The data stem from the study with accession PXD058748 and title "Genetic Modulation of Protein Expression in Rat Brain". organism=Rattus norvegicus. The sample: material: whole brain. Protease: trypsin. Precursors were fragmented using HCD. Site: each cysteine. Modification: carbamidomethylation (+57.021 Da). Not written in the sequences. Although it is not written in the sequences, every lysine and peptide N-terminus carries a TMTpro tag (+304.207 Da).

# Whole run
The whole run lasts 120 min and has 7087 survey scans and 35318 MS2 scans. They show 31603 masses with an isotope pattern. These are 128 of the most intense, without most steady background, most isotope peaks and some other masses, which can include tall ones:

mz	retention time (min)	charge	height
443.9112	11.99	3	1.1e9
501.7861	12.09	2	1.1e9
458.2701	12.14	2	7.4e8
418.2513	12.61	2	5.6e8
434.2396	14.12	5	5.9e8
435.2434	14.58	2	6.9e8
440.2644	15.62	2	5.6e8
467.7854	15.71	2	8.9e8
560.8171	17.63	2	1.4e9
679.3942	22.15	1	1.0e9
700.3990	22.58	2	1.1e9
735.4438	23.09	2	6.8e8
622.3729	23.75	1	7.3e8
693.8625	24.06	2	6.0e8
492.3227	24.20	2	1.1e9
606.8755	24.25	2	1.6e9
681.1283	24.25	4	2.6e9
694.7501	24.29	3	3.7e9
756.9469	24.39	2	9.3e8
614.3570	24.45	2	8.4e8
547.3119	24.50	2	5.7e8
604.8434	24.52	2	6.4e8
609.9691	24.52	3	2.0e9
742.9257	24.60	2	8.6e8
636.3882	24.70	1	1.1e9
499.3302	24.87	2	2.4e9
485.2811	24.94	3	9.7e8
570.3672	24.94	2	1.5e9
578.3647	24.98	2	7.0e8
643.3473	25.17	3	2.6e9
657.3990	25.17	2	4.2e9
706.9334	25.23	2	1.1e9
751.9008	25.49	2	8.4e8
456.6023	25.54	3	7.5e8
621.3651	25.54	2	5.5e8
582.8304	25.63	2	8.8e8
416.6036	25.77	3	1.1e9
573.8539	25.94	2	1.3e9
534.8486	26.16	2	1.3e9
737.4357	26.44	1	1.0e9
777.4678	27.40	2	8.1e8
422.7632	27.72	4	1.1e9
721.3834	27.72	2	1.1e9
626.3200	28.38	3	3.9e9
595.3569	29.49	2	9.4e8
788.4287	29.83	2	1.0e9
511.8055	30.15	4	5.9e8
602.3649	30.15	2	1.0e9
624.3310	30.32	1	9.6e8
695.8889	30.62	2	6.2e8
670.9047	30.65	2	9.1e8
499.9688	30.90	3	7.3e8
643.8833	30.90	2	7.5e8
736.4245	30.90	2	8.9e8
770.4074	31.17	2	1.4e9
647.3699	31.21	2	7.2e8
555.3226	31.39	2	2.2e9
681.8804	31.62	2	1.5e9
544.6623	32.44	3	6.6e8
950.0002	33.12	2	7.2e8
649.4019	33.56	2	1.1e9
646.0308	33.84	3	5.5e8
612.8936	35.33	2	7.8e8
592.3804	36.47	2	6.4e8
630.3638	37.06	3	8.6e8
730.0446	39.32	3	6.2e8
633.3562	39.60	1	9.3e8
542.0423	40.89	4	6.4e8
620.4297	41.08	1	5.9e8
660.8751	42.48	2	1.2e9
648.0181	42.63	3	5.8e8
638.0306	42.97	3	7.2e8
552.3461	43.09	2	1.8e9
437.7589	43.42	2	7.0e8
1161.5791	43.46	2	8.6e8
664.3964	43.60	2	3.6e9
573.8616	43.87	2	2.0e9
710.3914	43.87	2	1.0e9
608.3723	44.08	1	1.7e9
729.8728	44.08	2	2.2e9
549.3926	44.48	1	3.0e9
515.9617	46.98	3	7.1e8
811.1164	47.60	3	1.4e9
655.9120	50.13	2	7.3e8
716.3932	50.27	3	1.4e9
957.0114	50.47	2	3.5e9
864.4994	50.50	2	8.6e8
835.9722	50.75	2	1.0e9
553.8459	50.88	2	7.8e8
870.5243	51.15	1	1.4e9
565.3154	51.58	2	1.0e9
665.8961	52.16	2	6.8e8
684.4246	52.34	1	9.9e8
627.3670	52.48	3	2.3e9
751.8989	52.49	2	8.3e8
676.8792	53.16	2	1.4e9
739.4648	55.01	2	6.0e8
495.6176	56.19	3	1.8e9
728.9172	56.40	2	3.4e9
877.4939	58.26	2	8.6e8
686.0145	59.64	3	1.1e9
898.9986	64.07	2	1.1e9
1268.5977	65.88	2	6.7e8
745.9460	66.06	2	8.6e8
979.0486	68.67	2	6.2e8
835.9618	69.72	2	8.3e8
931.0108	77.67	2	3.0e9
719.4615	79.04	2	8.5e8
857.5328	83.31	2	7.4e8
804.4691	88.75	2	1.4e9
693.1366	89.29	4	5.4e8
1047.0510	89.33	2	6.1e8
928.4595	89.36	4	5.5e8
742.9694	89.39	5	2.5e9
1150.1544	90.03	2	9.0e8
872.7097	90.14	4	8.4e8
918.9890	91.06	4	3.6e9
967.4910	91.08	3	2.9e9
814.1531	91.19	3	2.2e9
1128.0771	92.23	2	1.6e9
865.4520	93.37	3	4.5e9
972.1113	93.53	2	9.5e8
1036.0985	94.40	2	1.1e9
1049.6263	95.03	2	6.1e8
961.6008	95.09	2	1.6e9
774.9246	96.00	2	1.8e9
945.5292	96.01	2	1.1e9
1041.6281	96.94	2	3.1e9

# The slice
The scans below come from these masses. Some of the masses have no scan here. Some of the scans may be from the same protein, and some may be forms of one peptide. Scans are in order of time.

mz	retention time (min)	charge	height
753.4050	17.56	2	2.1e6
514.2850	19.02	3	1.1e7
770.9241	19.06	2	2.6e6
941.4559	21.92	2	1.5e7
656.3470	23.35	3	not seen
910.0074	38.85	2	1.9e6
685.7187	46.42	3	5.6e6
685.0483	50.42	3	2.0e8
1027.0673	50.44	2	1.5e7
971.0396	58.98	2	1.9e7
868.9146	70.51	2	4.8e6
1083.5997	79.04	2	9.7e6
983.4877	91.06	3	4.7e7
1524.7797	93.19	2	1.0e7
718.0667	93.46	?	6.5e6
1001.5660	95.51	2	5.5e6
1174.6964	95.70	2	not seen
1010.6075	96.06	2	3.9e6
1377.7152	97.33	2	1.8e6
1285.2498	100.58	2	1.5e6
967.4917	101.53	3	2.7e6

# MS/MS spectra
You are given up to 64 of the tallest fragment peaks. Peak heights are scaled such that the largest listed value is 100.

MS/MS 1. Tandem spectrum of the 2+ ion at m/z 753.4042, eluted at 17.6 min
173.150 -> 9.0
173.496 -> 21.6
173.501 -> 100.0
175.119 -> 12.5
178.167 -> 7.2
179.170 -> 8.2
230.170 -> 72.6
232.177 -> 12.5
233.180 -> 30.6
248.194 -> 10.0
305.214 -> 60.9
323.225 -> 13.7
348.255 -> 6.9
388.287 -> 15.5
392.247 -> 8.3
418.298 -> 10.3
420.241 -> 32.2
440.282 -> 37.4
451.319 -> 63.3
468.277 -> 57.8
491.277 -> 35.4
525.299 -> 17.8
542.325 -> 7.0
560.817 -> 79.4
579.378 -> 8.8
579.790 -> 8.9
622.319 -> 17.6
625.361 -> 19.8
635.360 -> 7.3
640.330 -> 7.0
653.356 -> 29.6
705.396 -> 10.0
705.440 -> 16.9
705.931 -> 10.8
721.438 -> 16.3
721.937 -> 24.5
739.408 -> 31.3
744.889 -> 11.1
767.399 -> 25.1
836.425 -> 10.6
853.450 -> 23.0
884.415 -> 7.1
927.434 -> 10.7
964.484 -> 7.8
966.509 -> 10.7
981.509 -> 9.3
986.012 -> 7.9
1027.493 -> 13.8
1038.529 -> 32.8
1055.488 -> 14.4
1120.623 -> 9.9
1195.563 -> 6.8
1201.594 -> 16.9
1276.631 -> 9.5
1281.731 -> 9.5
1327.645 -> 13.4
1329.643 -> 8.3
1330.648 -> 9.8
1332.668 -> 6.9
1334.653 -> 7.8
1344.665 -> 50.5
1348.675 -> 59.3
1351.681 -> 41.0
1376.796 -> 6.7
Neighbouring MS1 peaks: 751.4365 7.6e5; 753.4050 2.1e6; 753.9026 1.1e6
Peak identities:
  305.214 whole tag
  440.282 a1
  451.319 y1
  468.277 b1
  525.299 b2
  579.378 y2
  625.361 a3
  653.356 b3
  739.408 y3
  744.889 precursor-NH3 2+
  767.399 b4
  836.425 y4-NH3
  853.450 y4
  927.434 b5
  964.484 y5-NH3
  981.509 y5
  1027.493 a6
  1038.529 y6
  1055.488 b6
Peptide: YGQNCQK
Certainty: high, 99%

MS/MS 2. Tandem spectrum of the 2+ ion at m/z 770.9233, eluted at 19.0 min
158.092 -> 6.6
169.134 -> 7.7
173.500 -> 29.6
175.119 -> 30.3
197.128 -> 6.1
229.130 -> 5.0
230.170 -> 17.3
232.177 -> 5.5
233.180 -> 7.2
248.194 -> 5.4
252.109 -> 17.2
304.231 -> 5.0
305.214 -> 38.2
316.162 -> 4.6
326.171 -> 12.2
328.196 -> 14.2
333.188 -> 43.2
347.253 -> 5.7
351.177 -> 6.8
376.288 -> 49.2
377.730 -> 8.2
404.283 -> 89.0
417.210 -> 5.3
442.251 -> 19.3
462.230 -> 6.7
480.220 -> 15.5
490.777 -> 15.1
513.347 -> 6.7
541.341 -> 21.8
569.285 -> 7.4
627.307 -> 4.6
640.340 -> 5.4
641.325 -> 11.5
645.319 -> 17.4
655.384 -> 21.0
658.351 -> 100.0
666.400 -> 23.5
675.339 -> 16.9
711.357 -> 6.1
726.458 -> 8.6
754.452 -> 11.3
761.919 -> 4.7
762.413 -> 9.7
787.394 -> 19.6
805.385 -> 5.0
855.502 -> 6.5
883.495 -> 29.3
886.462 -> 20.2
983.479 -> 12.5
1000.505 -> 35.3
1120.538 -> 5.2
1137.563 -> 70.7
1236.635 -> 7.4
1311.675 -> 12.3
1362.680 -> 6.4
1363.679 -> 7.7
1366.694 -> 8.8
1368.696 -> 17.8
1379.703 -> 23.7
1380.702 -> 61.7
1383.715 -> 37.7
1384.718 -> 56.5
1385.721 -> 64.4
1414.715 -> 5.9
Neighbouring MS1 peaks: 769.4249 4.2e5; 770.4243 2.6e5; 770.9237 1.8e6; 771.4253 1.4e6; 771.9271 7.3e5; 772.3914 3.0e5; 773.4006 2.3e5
Peak identities:
  158.092 y1-NH3
  169.134 int(PV-CO)
  175.119 y1
  197.128 int(PV)
  229.130 y2-NH3
  252.109 int(HN)
  305.214 whole tag
  316.162 y3-NH3
  326.171 int(VEP)
  333.188 y3
  351.177 int(HNV)
  376.288 a1
  404.283 b1
  442.251 b5 2+
  462.230 y4
  480.220 int(HNVE)
  490.777 b6 2+
  513.347 a2
  541.341 b2
  569.285 y10 2+
  640.340 y6-H2O
  641.325 y6-NH3
  655.384 b3
  658.351 y6
  726.458 a4
  754.452 b4
  761.919 precursor-H2O 2+
  762.413 precursor-NH3 2+
  787.394 y7
  855.502 a5
  883.495 b5
  886.462 y8
  983.479 y9-NH3
  1000.505 y9
  1120.538 y10-NH3
  1137.563 y10
Peptide: VHNVEPVESAR
Certainty: high, 99%

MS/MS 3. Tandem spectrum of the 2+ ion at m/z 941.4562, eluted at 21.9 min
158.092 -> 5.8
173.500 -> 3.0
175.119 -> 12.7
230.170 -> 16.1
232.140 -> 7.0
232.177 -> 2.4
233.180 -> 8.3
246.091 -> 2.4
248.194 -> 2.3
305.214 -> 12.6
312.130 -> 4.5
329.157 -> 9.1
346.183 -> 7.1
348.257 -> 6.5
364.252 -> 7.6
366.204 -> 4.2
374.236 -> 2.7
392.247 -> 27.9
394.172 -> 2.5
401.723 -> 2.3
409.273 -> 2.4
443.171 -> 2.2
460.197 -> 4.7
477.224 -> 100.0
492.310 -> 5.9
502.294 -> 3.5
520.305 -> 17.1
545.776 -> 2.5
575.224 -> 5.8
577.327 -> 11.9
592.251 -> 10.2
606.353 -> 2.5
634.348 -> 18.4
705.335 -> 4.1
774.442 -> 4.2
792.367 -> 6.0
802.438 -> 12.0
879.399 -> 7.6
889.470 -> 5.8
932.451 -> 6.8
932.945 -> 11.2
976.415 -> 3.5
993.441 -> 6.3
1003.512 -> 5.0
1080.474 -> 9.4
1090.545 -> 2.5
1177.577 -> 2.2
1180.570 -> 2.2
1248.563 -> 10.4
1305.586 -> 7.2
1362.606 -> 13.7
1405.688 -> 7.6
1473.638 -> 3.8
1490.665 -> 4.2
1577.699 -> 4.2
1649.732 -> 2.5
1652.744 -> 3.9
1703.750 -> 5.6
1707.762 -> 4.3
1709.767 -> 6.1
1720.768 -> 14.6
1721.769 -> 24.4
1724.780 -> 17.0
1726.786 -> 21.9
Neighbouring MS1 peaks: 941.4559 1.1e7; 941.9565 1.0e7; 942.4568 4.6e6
Peak identities:
  158.092 y1-NH3
  175.119 y1
  232.140 y2
  246.091 int(MN)
  305.214 whole tag
  329.157 y3-NH3
  346.183 y3
  364.252 a1
  392.247 b1
  460.197 y4-NH3
  477.224 y4
  492.310 a2
  502.294 b2-H2O
  520.305 b2
  575.224 y5-NH3
  577.327 b3
  592.251 y5
  606.353 a4
  634.348 b4
  705.335 y6
  774.442 a6
  792.367 y7
  802.438 b6
  879.399 y8
  889.470 b7
  932.451 precursor-H2O 2+
  932.945 precursor-NH3 2+
  976.415 y9-NH3
  993.441 y9
  1003.512 b8
  1080.474 y10
  1090.545 b9
  1177.577 b10
  1248.563 y12
  1305.586 y13
  1362.606 y14
  1405.688 b12
  1473.638 y15-NH3
  1490.665 y15
Peptide: SQGGPASNSSLDMNGR
Certainty: high, 99%

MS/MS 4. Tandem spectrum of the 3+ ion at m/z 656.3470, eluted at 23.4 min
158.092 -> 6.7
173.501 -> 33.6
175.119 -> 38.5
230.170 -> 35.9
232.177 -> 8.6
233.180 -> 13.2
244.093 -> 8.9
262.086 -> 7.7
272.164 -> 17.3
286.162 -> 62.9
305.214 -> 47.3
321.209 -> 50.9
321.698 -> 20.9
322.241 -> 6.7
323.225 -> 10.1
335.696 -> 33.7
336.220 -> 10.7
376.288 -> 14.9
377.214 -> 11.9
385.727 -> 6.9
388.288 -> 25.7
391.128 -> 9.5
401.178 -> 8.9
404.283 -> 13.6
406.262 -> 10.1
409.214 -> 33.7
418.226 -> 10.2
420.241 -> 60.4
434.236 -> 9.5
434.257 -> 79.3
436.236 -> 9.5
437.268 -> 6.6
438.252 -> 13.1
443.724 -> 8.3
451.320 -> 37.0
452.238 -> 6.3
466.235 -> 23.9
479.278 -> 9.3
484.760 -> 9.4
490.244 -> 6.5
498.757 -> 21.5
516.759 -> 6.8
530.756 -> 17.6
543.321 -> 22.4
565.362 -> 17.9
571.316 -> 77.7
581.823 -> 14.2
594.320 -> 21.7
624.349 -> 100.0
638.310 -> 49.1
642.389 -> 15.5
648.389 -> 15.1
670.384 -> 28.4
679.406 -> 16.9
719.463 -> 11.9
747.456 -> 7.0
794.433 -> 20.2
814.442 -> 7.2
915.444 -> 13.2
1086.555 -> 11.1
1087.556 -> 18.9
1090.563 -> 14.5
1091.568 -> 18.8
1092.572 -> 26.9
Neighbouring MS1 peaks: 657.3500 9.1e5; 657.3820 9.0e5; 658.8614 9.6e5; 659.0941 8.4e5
Peak identities:
  286.162 b2 2+
  305.214 whole tag
  335.696 b3 2+
  391.128 int(M(+15.99)NE)
  406.262 a1
  409.214 b4 2+
  434.257 b1
  451.320 y1
  466.235 b5 2+
  530.756 b6 2+
  543.321 a2
  565.362 y2
  571.316 b2
  642.389 a3
  670.384 b3
  679.406 y3
  794.433 y4
Peptide: EHVM(+15.99)NEIDNNK
Certainty: fairly high, 90%

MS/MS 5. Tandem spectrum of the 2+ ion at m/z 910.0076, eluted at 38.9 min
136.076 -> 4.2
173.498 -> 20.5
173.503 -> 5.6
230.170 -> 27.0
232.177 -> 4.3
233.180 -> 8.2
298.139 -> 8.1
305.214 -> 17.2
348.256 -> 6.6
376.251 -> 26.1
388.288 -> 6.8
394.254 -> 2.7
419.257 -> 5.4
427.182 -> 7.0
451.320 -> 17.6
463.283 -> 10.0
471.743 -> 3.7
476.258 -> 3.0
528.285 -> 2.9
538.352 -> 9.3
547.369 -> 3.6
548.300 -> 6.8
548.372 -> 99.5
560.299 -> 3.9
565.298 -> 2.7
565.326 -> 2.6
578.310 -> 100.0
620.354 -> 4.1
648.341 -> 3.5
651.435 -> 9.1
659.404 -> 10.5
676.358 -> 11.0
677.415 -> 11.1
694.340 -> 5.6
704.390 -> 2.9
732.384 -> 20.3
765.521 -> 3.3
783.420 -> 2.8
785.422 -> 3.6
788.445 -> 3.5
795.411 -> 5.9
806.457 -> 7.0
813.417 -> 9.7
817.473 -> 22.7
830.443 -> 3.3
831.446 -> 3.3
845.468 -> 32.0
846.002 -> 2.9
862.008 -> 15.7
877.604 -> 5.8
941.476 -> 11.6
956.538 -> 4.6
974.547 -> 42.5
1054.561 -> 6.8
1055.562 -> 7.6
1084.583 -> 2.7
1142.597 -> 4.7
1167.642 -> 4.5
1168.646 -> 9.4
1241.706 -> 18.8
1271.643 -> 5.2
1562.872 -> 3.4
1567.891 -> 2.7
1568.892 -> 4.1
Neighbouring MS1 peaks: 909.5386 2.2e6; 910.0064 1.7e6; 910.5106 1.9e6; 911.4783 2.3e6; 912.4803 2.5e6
Peak identities:
  298.139 int(PAE)
  305.214 whole tag
  348.256 a1
  376.251 b1
  427.182 int(PAEE)
  451.320 y1
  463.283 b2
  548.372 y2
  560.299 b3-H2O
  565.298 int(PGLPAE)
  578.310 b3
  659.404 y3-H2O
  677.415 y3
  704.390 a5
  732.384 b5
  788.445 y4-H2O
  806.457 y4
  817.473 a6
  845.468 b6
  956.538 y6-H2O
  974.547 y6
  1142.597 b9
  1241.706 y9
  1271.643 b10
Peptide: ASDPGLPAEEPK
Certainty: high, 99%

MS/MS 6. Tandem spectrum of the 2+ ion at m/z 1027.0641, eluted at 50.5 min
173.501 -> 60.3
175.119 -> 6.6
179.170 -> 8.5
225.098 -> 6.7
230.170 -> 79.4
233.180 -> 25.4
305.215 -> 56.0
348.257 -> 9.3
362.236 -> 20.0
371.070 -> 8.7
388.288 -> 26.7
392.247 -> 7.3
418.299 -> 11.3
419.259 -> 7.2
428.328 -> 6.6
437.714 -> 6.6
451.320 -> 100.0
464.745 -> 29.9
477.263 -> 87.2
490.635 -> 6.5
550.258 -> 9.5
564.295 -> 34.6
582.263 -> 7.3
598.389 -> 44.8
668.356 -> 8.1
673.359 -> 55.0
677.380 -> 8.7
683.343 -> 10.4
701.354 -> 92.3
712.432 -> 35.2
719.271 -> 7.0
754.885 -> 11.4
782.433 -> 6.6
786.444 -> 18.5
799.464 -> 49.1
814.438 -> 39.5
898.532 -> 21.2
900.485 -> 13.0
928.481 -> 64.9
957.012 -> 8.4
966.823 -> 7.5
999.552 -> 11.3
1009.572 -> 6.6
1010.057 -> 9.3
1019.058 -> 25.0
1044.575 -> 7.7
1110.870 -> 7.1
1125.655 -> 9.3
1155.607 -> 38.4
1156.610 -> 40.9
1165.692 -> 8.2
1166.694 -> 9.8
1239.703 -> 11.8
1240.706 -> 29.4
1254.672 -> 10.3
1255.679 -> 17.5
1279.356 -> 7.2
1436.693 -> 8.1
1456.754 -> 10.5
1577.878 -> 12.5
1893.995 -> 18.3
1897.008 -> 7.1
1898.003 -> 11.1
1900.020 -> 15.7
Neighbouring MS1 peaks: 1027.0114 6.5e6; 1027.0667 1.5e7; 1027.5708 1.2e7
Peak identities:
  225.098 int(SH)
  305.215 whole tag
  362.236 b1
  451.320 y1
  464.745 b6 2+
  477.263 b2
  564.295 b3
  598.389 y2
  673.359 a4
  683.343 b4-H2O
  701.354 b4
  712.432 y3
  782.433 y4-NH3
  786.444 a5
  799.464 y4
  814.438 b5
  898.532 y5
  900.485 a6
  928.481 b6
  1009.572 y6-NH3
  1125.655 y7
  1155.607 b8
  1156.610 b8 iso1
  1239.703 y8
  1254.672 b9
Peptide: GDSHLNVQVSNFK
Certainty: high, 99%

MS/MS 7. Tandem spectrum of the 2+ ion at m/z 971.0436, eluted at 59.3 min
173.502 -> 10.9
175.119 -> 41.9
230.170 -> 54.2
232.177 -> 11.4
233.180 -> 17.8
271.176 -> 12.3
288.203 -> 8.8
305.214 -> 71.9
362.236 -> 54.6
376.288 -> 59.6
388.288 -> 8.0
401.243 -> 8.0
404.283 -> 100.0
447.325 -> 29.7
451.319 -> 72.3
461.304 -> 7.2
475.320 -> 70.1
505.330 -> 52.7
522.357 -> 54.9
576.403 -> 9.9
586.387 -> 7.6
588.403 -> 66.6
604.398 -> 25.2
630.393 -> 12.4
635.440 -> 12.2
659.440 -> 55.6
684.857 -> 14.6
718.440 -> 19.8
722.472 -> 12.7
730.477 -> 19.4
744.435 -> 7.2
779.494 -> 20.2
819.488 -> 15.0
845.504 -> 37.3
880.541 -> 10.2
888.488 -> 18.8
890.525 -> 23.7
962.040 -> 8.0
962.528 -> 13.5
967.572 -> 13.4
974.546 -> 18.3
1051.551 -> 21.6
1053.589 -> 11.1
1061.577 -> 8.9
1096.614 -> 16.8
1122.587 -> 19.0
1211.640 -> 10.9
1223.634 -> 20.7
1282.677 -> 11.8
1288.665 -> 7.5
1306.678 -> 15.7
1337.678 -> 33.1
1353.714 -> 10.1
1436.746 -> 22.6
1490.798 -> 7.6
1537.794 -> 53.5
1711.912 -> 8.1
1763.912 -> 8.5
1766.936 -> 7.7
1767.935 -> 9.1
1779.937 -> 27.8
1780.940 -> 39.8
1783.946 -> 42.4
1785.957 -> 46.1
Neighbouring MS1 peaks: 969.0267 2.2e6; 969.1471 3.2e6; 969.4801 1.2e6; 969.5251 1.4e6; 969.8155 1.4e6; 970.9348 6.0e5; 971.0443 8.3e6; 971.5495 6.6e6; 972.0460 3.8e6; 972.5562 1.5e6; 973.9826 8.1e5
Peak identities:
  175.119 y1
  271.176 y2-NH3
  288.203 y2
  305.214 whole tag
  376.288 a1
  404.283 b1
  505.330 b2
  576.403 a3
  586.387 b3-H2O
  604.398 b3
  630.393 y6
  718.440 b4
  744.435 y7
  819.488 b5
  888.488 y9
  890.525 b6
  962.040 precursor-H2O 2+
  962.528 precursor-NH3 2+
  1051.551 y10
  1053.589 b7
  1122.587 y11
  1223.634 y12
  1337.678 y13
  1436.746 y14
  1537.794 y15
Peptide: VTVNTAYGSNGVSVLR
Certainty: high, 99%
Probably mixed in: GILAADESTGSIAK/2 at m/z 971.06, with y1 451.319, b2 475.320, y2 522.357, b3 588.403, y3 635.440, b4 659.440, y4 722.472, b5 730.477, y5 779.494, b6 845.504, y6 880.541, y7 967.572, b7 974.546, b8 1061.577, y8 1096.614, y9 1211.640, y10 1282.677, b11 1306.678, y11 1353.714, b13 1490.798

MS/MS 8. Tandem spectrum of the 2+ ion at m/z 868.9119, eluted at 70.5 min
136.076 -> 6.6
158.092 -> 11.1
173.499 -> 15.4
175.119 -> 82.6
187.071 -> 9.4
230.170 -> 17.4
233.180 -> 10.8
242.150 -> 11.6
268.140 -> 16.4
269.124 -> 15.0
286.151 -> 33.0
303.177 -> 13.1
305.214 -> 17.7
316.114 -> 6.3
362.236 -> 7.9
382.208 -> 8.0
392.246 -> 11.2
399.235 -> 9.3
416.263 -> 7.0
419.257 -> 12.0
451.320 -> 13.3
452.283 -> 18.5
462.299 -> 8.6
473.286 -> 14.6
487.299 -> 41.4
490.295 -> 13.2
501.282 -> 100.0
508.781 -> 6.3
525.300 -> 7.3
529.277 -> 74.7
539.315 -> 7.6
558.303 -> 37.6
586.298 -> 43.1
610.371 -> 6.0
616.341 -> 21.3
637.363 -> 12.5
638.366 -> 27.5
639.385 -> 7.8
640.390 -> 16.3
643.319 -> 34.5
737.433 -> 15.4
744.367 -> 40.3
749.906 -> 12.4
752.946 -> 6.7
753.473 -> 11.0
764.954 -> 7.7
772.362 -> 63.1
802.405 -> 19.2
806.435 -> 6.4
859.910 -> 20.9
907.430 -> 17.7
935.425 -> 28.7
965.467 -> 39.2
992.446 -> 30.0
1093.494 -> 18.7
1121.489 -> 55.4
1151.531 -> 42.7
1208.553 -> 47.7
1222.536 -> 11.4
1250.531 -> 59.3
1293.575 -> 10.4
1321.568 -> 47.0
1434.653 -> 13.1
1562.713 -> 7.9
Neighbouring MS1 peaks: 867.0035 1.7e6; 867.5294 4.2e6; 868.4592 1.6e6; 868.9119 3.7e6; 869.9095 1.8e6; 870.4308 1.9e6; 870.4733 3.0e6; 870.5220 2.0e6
Peak identities: no assignments
Peptide: unidentified

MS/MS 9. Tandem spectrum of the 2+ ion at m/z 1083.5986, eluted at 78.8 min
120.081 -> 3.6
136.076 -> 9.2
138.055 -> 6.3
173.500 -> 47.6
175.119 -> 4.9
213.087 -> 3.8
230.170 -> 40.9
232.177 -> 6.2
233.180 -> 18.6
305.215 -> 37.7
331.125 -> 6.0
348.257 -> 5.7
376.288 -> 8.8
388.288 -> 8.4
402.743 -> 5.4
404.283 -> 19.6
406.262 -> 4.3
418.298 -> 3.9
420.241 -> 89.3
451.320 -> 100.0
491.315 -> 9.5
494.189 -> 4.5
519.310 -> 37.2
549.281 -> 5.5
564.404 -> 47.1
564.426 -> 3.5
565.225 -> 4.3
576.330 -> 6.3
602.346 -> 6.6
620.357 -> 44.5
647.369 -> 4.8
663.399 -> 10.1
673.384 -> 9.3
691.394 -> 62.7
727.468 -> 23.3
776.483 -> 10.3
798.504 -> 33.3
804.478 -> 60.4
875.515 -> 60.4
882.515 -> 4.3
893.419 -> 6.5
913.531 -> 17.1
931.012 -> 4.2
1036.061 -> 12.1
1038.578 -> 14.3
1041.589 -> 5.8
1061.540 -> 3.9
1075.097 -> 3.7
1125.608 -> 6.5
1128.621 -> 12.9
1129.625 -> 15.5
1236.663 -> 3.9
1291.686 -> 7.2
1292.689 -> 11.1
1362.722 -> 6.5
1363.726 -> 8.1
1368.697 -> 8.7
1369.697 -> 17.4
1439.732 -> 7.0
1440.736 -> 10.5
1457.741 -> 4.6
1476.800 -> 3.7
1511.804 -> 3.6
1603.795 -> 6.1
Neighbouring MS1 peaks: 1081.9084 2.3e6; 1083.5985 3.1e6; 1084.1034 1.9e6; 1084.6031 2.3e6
Peak identities:
  136.076 immonium Y
  305.215 whole tag
  331.125 int(SQD)
  420.241 b1
  451.320 y1
  491.315 a2
  494.189 int(YSQD)
  519.310 b2
  564.404 y2
  602.346 b3-H2O
  620.357 b3
  663.399 a4
  673.384 b4-H2O
  691.394 b4
  727.468 y3
  776.483 a5
  798.504 y4
  804.478 b5
  875.515 b6
  913.531 y5
  1038.578 b7
  1041.589 y6
  1125.608 b8
  1128.621 y7
  1129.625 y7 iso1
  1291.686 y8
  1292.689 y8 iso1
  1362.722 y9
  1363.726 y9 iso1
  1368.697 b10
  1439.732 b11
  1440.736 b11 iso1
Peptide: DVTALAYSQDAYLK
Certainty: high, 99%

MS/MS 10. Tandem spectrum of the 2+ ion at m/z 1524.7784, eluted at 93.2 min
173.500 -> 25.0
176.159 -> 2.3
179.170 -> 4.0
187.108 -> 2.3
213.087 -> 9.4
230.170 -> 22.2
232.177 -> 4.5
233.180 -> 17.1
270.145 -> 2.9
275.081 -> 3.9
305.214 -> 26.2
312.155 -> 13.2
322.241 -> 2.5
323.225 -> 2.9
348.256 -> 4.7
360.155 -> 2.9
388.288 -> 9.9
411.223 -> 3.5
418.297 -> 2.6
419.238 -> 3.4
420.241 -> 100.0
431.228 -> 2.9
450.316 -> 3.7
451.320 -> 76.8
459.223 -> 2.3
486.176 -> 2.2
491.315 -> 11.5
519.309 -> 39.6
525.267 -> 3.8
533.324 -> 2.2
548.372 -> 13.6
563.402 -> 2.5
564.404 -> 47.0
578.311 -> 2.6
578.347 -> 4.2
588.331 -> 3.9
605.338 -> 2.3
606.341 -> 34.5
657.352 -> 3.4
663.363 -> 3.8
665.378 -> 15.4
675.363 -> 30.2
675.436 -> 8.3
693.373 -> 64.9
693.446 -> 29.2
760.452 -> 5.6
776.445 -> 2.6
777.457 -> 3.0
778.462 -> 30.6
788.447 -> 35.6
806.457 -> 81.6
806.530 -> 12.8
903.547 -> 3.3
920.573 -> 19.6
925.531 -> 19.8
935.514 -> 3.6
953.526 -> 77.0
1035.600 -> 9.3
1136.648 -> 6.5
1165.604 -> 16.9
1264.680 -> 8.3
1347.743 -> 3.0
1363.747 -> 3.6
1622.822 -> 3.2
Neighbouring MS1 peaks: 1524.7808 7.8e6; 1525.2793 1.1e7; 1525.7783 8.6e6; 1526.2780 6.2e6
Peak identities:
  187.108 int(VS)
  213.087 int(PD)
  275.081 int(NC)
  305.214 whole tag
  312.155 int(PDV)
  360.155 int(FPD)
  411.223 int(PDVV)
  420.241 b1
  451.320 y1
  459.223 int(FPDV)
  491.315 a2
  519.309 b2
  525.267 int(PDVVN)
  564.404 y2
  578.347 a3
  588.331 b3-H2O
  606.341 b3
  665.378 a4
  675.363 b4-H2O
  675.436 y3-H2O
  693.373 b4
  693.446 y3
  778.462 a5
  788.447 b5-H2O
  806.457 b5
  806.530 y4
  903.547 y5-NH3
  920.573 y5
  925.531 a6
  935.514 b6-H2O
  953.526 b6
  1035.600 y6
  1136.648 y7
  1165.604 b8
  1264.680 b9
  1347.743 y9-CH4SO
  1363.747 b10
Peptide: DVSSLFPDVVNCM(+15.99)QTDNLELK
Certainty: high, 99%

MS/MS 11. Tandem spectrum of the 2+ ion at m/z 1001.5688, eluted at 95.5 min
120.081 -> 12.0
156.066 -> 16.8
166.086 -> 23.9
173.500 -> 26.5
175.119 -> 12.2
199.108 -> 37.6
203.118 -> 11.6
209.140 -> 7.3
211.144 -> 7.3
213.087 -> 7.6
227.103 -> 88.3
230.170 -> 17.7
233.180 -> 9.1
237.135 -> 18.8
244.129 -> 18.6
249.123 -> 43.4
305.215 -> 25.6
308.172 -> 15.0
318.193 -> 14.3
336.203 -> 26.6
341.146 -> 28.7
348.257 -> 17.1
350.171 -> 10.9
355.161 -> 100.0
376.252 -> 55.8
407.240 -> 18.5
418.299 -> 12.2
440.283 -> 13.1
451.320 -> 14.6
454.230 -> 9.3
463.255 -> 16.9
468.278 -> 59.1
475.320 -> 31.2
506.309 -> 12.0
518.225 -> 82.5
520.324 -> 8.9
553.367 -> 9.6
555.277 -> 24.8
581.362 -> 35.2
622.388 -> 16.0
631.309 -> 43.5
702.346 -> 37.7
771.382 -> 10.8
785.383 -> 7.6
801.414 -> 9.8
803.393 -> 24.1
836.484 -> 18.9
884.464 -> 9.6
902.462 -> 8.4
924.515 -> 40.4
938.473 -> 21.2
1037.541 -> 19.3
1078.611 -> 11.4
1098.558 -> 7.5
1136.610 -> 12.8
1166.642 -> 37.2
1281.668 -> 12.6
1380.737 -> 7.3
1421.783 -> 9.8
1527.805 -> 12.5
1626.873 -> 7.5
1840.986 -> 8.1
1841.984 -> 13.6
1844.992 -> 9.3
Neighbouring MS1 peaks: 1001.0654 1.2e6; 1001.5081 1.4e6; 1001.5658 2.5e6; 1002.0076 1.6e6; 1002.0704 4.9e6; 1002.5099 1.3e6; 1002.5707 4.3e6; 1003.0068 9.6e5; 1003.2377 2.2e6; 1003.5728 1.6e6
Peak identities:
  305.215 whole tag
  440.283 a1
  451.320 y1
  468.278 b1
  553.367 a2
  581.362 b2
  771.382 y3
  884.464 y4
  1098.558 y6
  1421.783 y9
Peptide: YIPLIVDICCK
Certainty: fairly high, 90%

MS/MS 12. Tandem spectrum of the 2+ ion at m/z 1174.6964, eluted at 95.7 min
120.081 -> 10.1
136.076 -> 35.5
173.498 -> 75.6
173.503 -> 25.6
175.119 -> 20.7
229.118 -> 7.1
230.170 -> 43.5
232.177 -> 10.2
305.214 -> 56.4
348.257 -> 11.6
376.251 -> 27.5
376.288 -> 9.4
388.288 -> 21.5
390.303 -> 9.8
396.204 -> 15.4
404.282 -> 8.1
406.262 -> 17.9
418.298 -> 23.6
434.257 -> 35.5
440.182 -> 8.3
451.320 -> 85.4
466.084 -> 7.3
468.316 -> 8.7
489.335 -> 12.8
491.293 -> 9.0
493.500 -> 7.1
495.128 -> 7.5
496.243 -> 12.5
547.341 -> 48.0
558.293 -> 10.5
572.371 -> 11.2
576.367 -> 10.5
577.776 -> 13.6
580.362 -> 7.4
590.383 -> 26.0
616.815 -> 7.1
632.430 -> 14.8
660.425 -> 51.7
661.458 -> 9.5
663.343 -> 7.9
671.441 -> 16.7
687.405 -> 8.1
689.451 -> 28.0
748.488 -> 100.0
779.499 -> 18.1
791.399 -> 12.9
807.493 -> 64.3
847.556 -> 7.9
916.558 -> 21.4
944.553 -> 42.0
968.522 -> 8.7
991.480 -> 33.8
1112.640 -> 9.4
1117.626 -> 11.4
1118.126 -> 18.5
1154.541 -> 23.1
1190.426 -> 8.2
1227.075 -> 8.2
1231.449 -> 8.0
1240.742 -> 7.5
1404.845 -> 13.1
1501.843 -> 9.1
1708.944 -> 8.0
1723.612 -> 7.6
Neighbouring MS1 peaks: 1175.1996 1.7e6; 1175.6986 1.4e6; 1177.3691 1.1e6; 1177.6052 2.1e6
Peak identities:
  120.081 immonium F
  305.214 whole tag
  406.262 a1
  434.257 b1
  451.320 y1
  547.341 b2
  558.293 int(PALFE)
  632.430 a3
  660.425 b3
  748.488 y4
  779.499 a4
  807.493 b4
  847.556 y5
  916.558 a5
  944.553 b5
  1112.640 b7
  1404.845 y10
  1501.843 b10
Peptide: ELLFHPALFEVPSLK
Certainty: high, 99%

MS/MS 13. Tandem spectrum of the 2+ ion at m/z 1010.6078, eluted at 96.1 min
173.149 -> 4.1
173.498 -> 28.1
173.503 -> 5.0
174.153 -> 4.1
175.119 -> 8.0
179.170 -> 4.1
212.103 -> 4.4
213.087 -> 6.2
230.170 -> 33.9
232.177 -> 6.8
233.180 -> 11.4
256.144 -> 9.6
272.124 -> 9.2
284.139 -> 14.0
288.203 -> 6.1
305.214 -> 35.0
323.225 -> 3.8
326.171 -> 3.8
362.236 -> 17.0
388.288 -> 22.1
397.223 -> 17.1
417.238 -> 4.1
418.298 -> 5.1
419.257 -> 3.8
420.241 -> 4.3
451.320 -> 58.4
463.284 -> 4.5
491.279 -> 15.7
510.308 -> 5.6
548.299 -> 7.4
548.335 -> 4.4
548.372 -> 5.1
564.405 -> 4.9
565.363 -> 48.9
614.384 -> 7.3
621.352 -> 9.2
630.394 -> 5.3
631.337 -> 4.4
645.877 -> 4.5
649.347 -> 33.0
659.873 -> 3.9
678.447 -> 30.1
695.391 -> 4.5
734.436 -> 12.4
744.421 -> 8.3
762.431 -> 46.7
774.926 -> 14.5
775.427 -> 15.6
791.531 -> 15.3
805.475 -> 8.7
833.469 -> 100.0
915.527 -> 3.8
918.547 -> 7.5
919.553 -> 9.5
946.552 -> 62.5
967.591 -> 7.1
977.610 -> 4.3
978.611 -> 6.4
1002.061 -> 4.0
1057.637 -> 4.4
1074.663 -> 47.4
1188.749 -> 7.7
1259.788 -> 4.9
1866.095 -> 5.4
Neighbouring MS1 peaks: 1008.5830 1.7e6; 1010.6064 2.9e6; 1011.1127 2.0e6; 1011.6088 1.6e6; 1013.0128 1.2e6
Peak identities:
  256.144 int(PW-CO)
  284.139 int(PW)
  305.214 whole tag
  362.236 b1
  397.223 int(LPW)
  451.320 y1
  463.284 a2
  491.279 b2
  510.308 int(LPWL)
  548.299 b3
  548.335 y2-NH3
  565.363 y2
  621.352 a4
  631.337 b4-H2O
  649.347 b4
  678.447 y3
  734.436 a5
  744.421 b5-H2O
  762.431 b5
  791.531 y4
  805.475 a6
  833.469 b6
  946.552 b7
  977.610 y5
  1057.637 y6-NH3
  1074.663 y6
Peptide: GEGTLALPWLLNK
Certainty: high, 99%

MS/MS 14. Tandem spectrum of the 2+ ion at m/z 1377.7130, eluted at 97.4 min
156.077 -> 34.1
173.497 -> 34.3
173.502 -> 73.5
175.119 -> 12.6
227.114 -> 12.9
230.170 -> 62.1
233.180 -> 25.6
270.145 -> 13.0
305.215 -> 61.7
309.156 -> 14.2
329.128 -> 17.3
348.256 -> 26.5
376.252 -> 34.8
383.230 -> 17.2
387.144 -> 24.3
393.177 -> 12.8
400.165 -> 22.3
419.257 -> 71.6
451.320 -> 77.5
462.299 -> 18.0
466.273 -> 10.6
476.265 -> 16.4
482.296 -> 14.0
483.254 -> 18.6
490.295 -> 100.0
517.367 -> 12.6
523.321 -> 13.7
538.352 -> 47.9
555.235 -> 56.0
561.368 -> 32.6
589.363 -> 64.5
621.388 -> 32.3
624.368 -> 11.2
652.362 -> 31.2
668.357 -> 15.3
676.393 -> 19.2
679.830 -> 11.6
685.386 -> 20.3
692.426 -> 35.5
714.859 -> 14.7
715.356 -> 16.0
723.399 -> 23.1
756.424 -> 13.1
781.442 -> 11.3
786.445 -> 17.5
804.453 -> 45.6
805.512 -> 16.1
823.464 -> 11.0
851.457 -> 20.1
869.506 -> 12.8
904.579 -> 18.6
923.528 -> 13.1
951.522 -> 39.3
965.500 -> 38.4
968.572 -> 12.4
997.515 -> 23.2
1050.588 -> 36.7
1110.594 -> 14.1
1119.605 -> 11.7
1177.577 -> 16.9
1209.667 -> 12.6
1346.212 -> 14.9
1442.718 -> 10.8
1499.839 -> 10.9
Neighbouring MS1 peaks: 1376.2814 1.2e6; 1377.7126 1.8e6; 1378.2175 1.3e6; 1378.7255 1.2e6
Peak identities:
  305.215 whole tag
  419.257 b1
  451.320 y1
  462.299 a2
  490.295 b2
  538.352 y2
  561.368 a3
  589.363 b3
  621.388 y3-CH4SO
  668.357 y3-NH3
  676.393 b4
  685.386 y3
  692.426 y4-CH4SO
  756.424 y4
  786.445 b5-H2O
  804.453 b5
  805.512 y5-CH4SO
  869.506 y5
  904.579 y6-CH4SO
  923.528 a6
  951.522 b6
  968.572 y6
  1050.588 b7
  1119.605 b8-H2O
  1442.718 b11
Peptide: NAVSQFVSSMSASADVLAM(+15.99)SK
Certainty: high, 99%

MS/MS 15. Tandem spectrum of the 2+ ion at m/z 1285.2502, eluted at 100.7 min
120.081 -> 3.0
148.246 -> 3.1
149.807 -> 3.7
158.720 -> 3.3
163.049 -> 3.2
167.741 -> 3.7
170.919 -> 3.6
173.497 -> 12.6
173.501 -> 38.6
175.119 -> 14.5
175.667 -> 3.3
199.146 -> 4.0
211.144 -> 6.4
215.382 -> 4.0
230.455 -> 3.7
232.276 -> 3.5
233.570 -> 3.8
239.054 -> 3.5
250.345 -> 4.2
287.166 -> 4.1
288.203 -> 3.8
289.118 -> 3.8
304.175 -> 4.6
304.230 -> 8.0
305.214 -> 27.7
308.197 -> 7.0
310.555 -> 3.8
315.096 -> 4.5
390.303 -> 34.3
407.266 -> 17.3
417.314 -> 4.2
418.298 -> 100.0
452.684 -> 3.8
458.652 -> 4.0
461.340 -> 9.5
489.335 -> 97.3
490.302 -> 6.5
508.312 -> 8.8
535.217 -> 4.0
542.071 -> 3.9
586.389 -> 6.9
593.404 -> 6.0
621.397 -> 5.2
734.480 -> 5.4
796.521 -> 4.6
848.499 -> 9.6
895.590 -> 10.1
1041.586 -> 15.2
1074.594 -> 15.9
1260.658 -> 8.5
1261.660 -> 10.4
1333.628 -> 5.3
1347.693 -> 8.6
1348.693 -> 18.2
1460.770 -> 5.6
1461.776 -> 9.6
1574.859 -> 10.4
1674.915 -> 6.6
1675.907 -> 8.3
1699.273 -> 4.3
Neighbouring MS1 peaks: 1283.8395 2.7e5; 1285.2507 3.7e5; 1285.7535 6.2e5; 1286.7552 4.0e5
Peak identities:
  175.119 y1
  211.144 int(PL)
  288.203 y2
  305.214 whole tag
  308.197 int(PPL)
  390.303 a1
  407.266 int(PPLV)
  418.298 b1
  461.340 a2
  489.335 b2
  508.312 int(PPLVT)
  586.389 b3
  621.397 int(PPLVTL)
  796.521 b5
  848.499 y7
  895.590 b6
  1074.594 y9
  1260.658 y11
  1261.660 y11 iso1
  1347.693 y12
  1460.770 y13
  1461.776 y13 iso1
  1674.915 y15
  1675.907 y15 iso1
Peptide: LAPPLVTLLSGEPEVQYVALR
Certainty: high, 99%

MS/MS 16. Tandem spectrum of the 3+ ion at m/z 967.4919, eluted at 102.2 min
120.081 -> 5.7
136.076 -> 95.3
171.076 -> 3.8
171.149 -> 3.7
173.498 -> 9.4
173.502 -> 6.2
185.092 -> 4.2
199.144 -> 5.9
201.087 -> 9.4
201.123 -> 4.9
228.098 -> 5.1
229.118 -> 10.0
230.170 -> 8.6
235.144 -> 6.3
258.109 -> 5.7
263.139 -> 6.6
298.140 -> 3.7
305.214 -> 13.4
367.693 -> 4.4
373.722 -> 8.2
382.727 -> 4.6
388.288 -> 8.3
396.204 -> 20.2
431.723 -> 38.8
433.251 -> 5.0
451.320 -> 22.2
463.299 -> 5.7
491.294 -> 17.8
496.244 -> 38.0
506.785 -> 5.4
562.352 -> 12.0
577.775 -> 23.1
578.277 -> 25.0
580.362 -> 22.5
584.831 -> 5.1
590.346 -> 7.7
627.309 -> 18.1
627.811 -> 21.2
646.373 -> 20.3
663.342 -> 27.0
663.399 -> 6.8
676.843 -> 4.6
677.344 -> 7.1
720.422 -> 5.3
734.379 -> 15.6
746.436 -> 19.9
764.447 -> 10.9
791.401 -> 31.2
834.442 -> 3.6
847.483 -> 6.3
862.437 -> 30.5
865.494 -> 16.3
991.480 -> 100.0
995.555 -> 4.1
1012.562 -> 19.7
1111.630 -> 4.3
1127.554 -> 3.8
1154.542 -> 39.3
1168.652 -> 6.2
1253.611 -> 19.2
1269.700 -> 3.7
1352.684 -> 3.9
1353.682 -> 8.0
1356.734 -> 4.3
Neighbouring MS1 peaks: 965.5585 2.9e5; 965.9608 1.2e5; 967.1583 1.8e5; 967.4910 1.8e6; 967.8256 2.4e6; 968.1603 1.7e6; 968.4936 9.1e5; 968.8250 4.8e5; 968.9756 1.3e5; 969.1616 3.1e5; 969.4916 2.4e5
Peak identities:
  120.081 immonium F
  136.076 immonium Y
  433.251 y5 2+
  663.342 b3
  791.401 b4
  834.442 a5
  847.483 y5-H2O
  862.437 b5
  865.494 y5
Peptide: ENDQATYFSSVFLQTPEGMK
Certainty: low, 60%
Could also be: anything else - low, 40%

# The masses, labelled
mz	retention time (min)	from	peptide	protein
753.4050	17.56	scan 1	YGQNCQK	Ppm1g
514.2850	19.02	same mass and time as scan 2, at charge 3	VHNVEPVESAR	Nucb2
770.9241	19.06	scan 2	VHNVEPVESAR	Nucb2
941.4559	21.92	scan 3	SQGGPASNSSLDMNGR	Camkk2
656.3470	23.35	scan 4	EHVM(+15.99)NEIDNNK	Nucb2
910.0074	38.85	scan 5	ASDPGLPAEEPK	Cad
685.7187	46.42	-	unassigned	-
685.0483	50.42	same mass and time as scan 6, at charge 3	GDSHLNVQVSNFK	Mtdh
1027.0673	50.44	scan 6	GDSHLNVQVSNFK	Mtdh
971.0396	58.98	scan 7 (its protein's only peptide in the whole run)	VTVNTAYGSNGVSVLR	Nptn (rests on one peptide)
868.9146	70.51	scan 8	unassigned	-
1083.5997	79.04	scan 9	DVTALAYSQDAYLK	Arhgap21
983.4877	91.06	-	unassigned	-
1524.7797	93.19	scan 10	DVSSLFPDVVNCM(+15.99)QTDNLELK	Ap2b1
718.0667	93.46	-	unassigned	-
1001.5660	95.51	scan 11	YIPLIVDICCK	Arhgap21
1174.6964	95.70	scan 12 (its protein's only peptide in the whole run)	ELLFHPALFEVPSLK	Nrbp1 (rests on one peptide)
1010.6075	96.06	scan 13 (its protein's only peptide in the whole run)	GEGTLALPWLLNK	Plxna3 (rests on one peptide)
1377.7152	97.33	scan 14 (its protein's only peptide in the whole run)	NAVSQFVSSMSASADVLAM(+15.99)SK	Uqcrfs1 (rests on one peptide)
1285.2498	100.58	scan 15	LAPPLVTLLSGEPEVQYVALR	Ap2b1
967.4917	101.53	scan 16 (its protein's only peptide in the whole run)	ENDQATYFSSVFLQTPEGMK (uncertain)	Pilrb2l2, if the peptide is right (rests on one peptide)

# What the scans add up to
- Scans 2 and 4: 2 peptides of Nucleobindin-2 (Nucb2, Q9JI85). These scans cover residues 34-44 and 299-309 of its 420 residues.
- Scans 9 and 11: 2 peptides of Rho GTPase-activating protein 21 (Arhgap21, A0A8I6GDA1). These scans cover residues 175-188 and 1192-1202 of its 1981 residues.
- Scans 10 and 15: 2 peptides of AP-2 complex subunit beta (Ap2b1, P62944). These scans cover residues 46-66 and 284-304 of its 937 residues.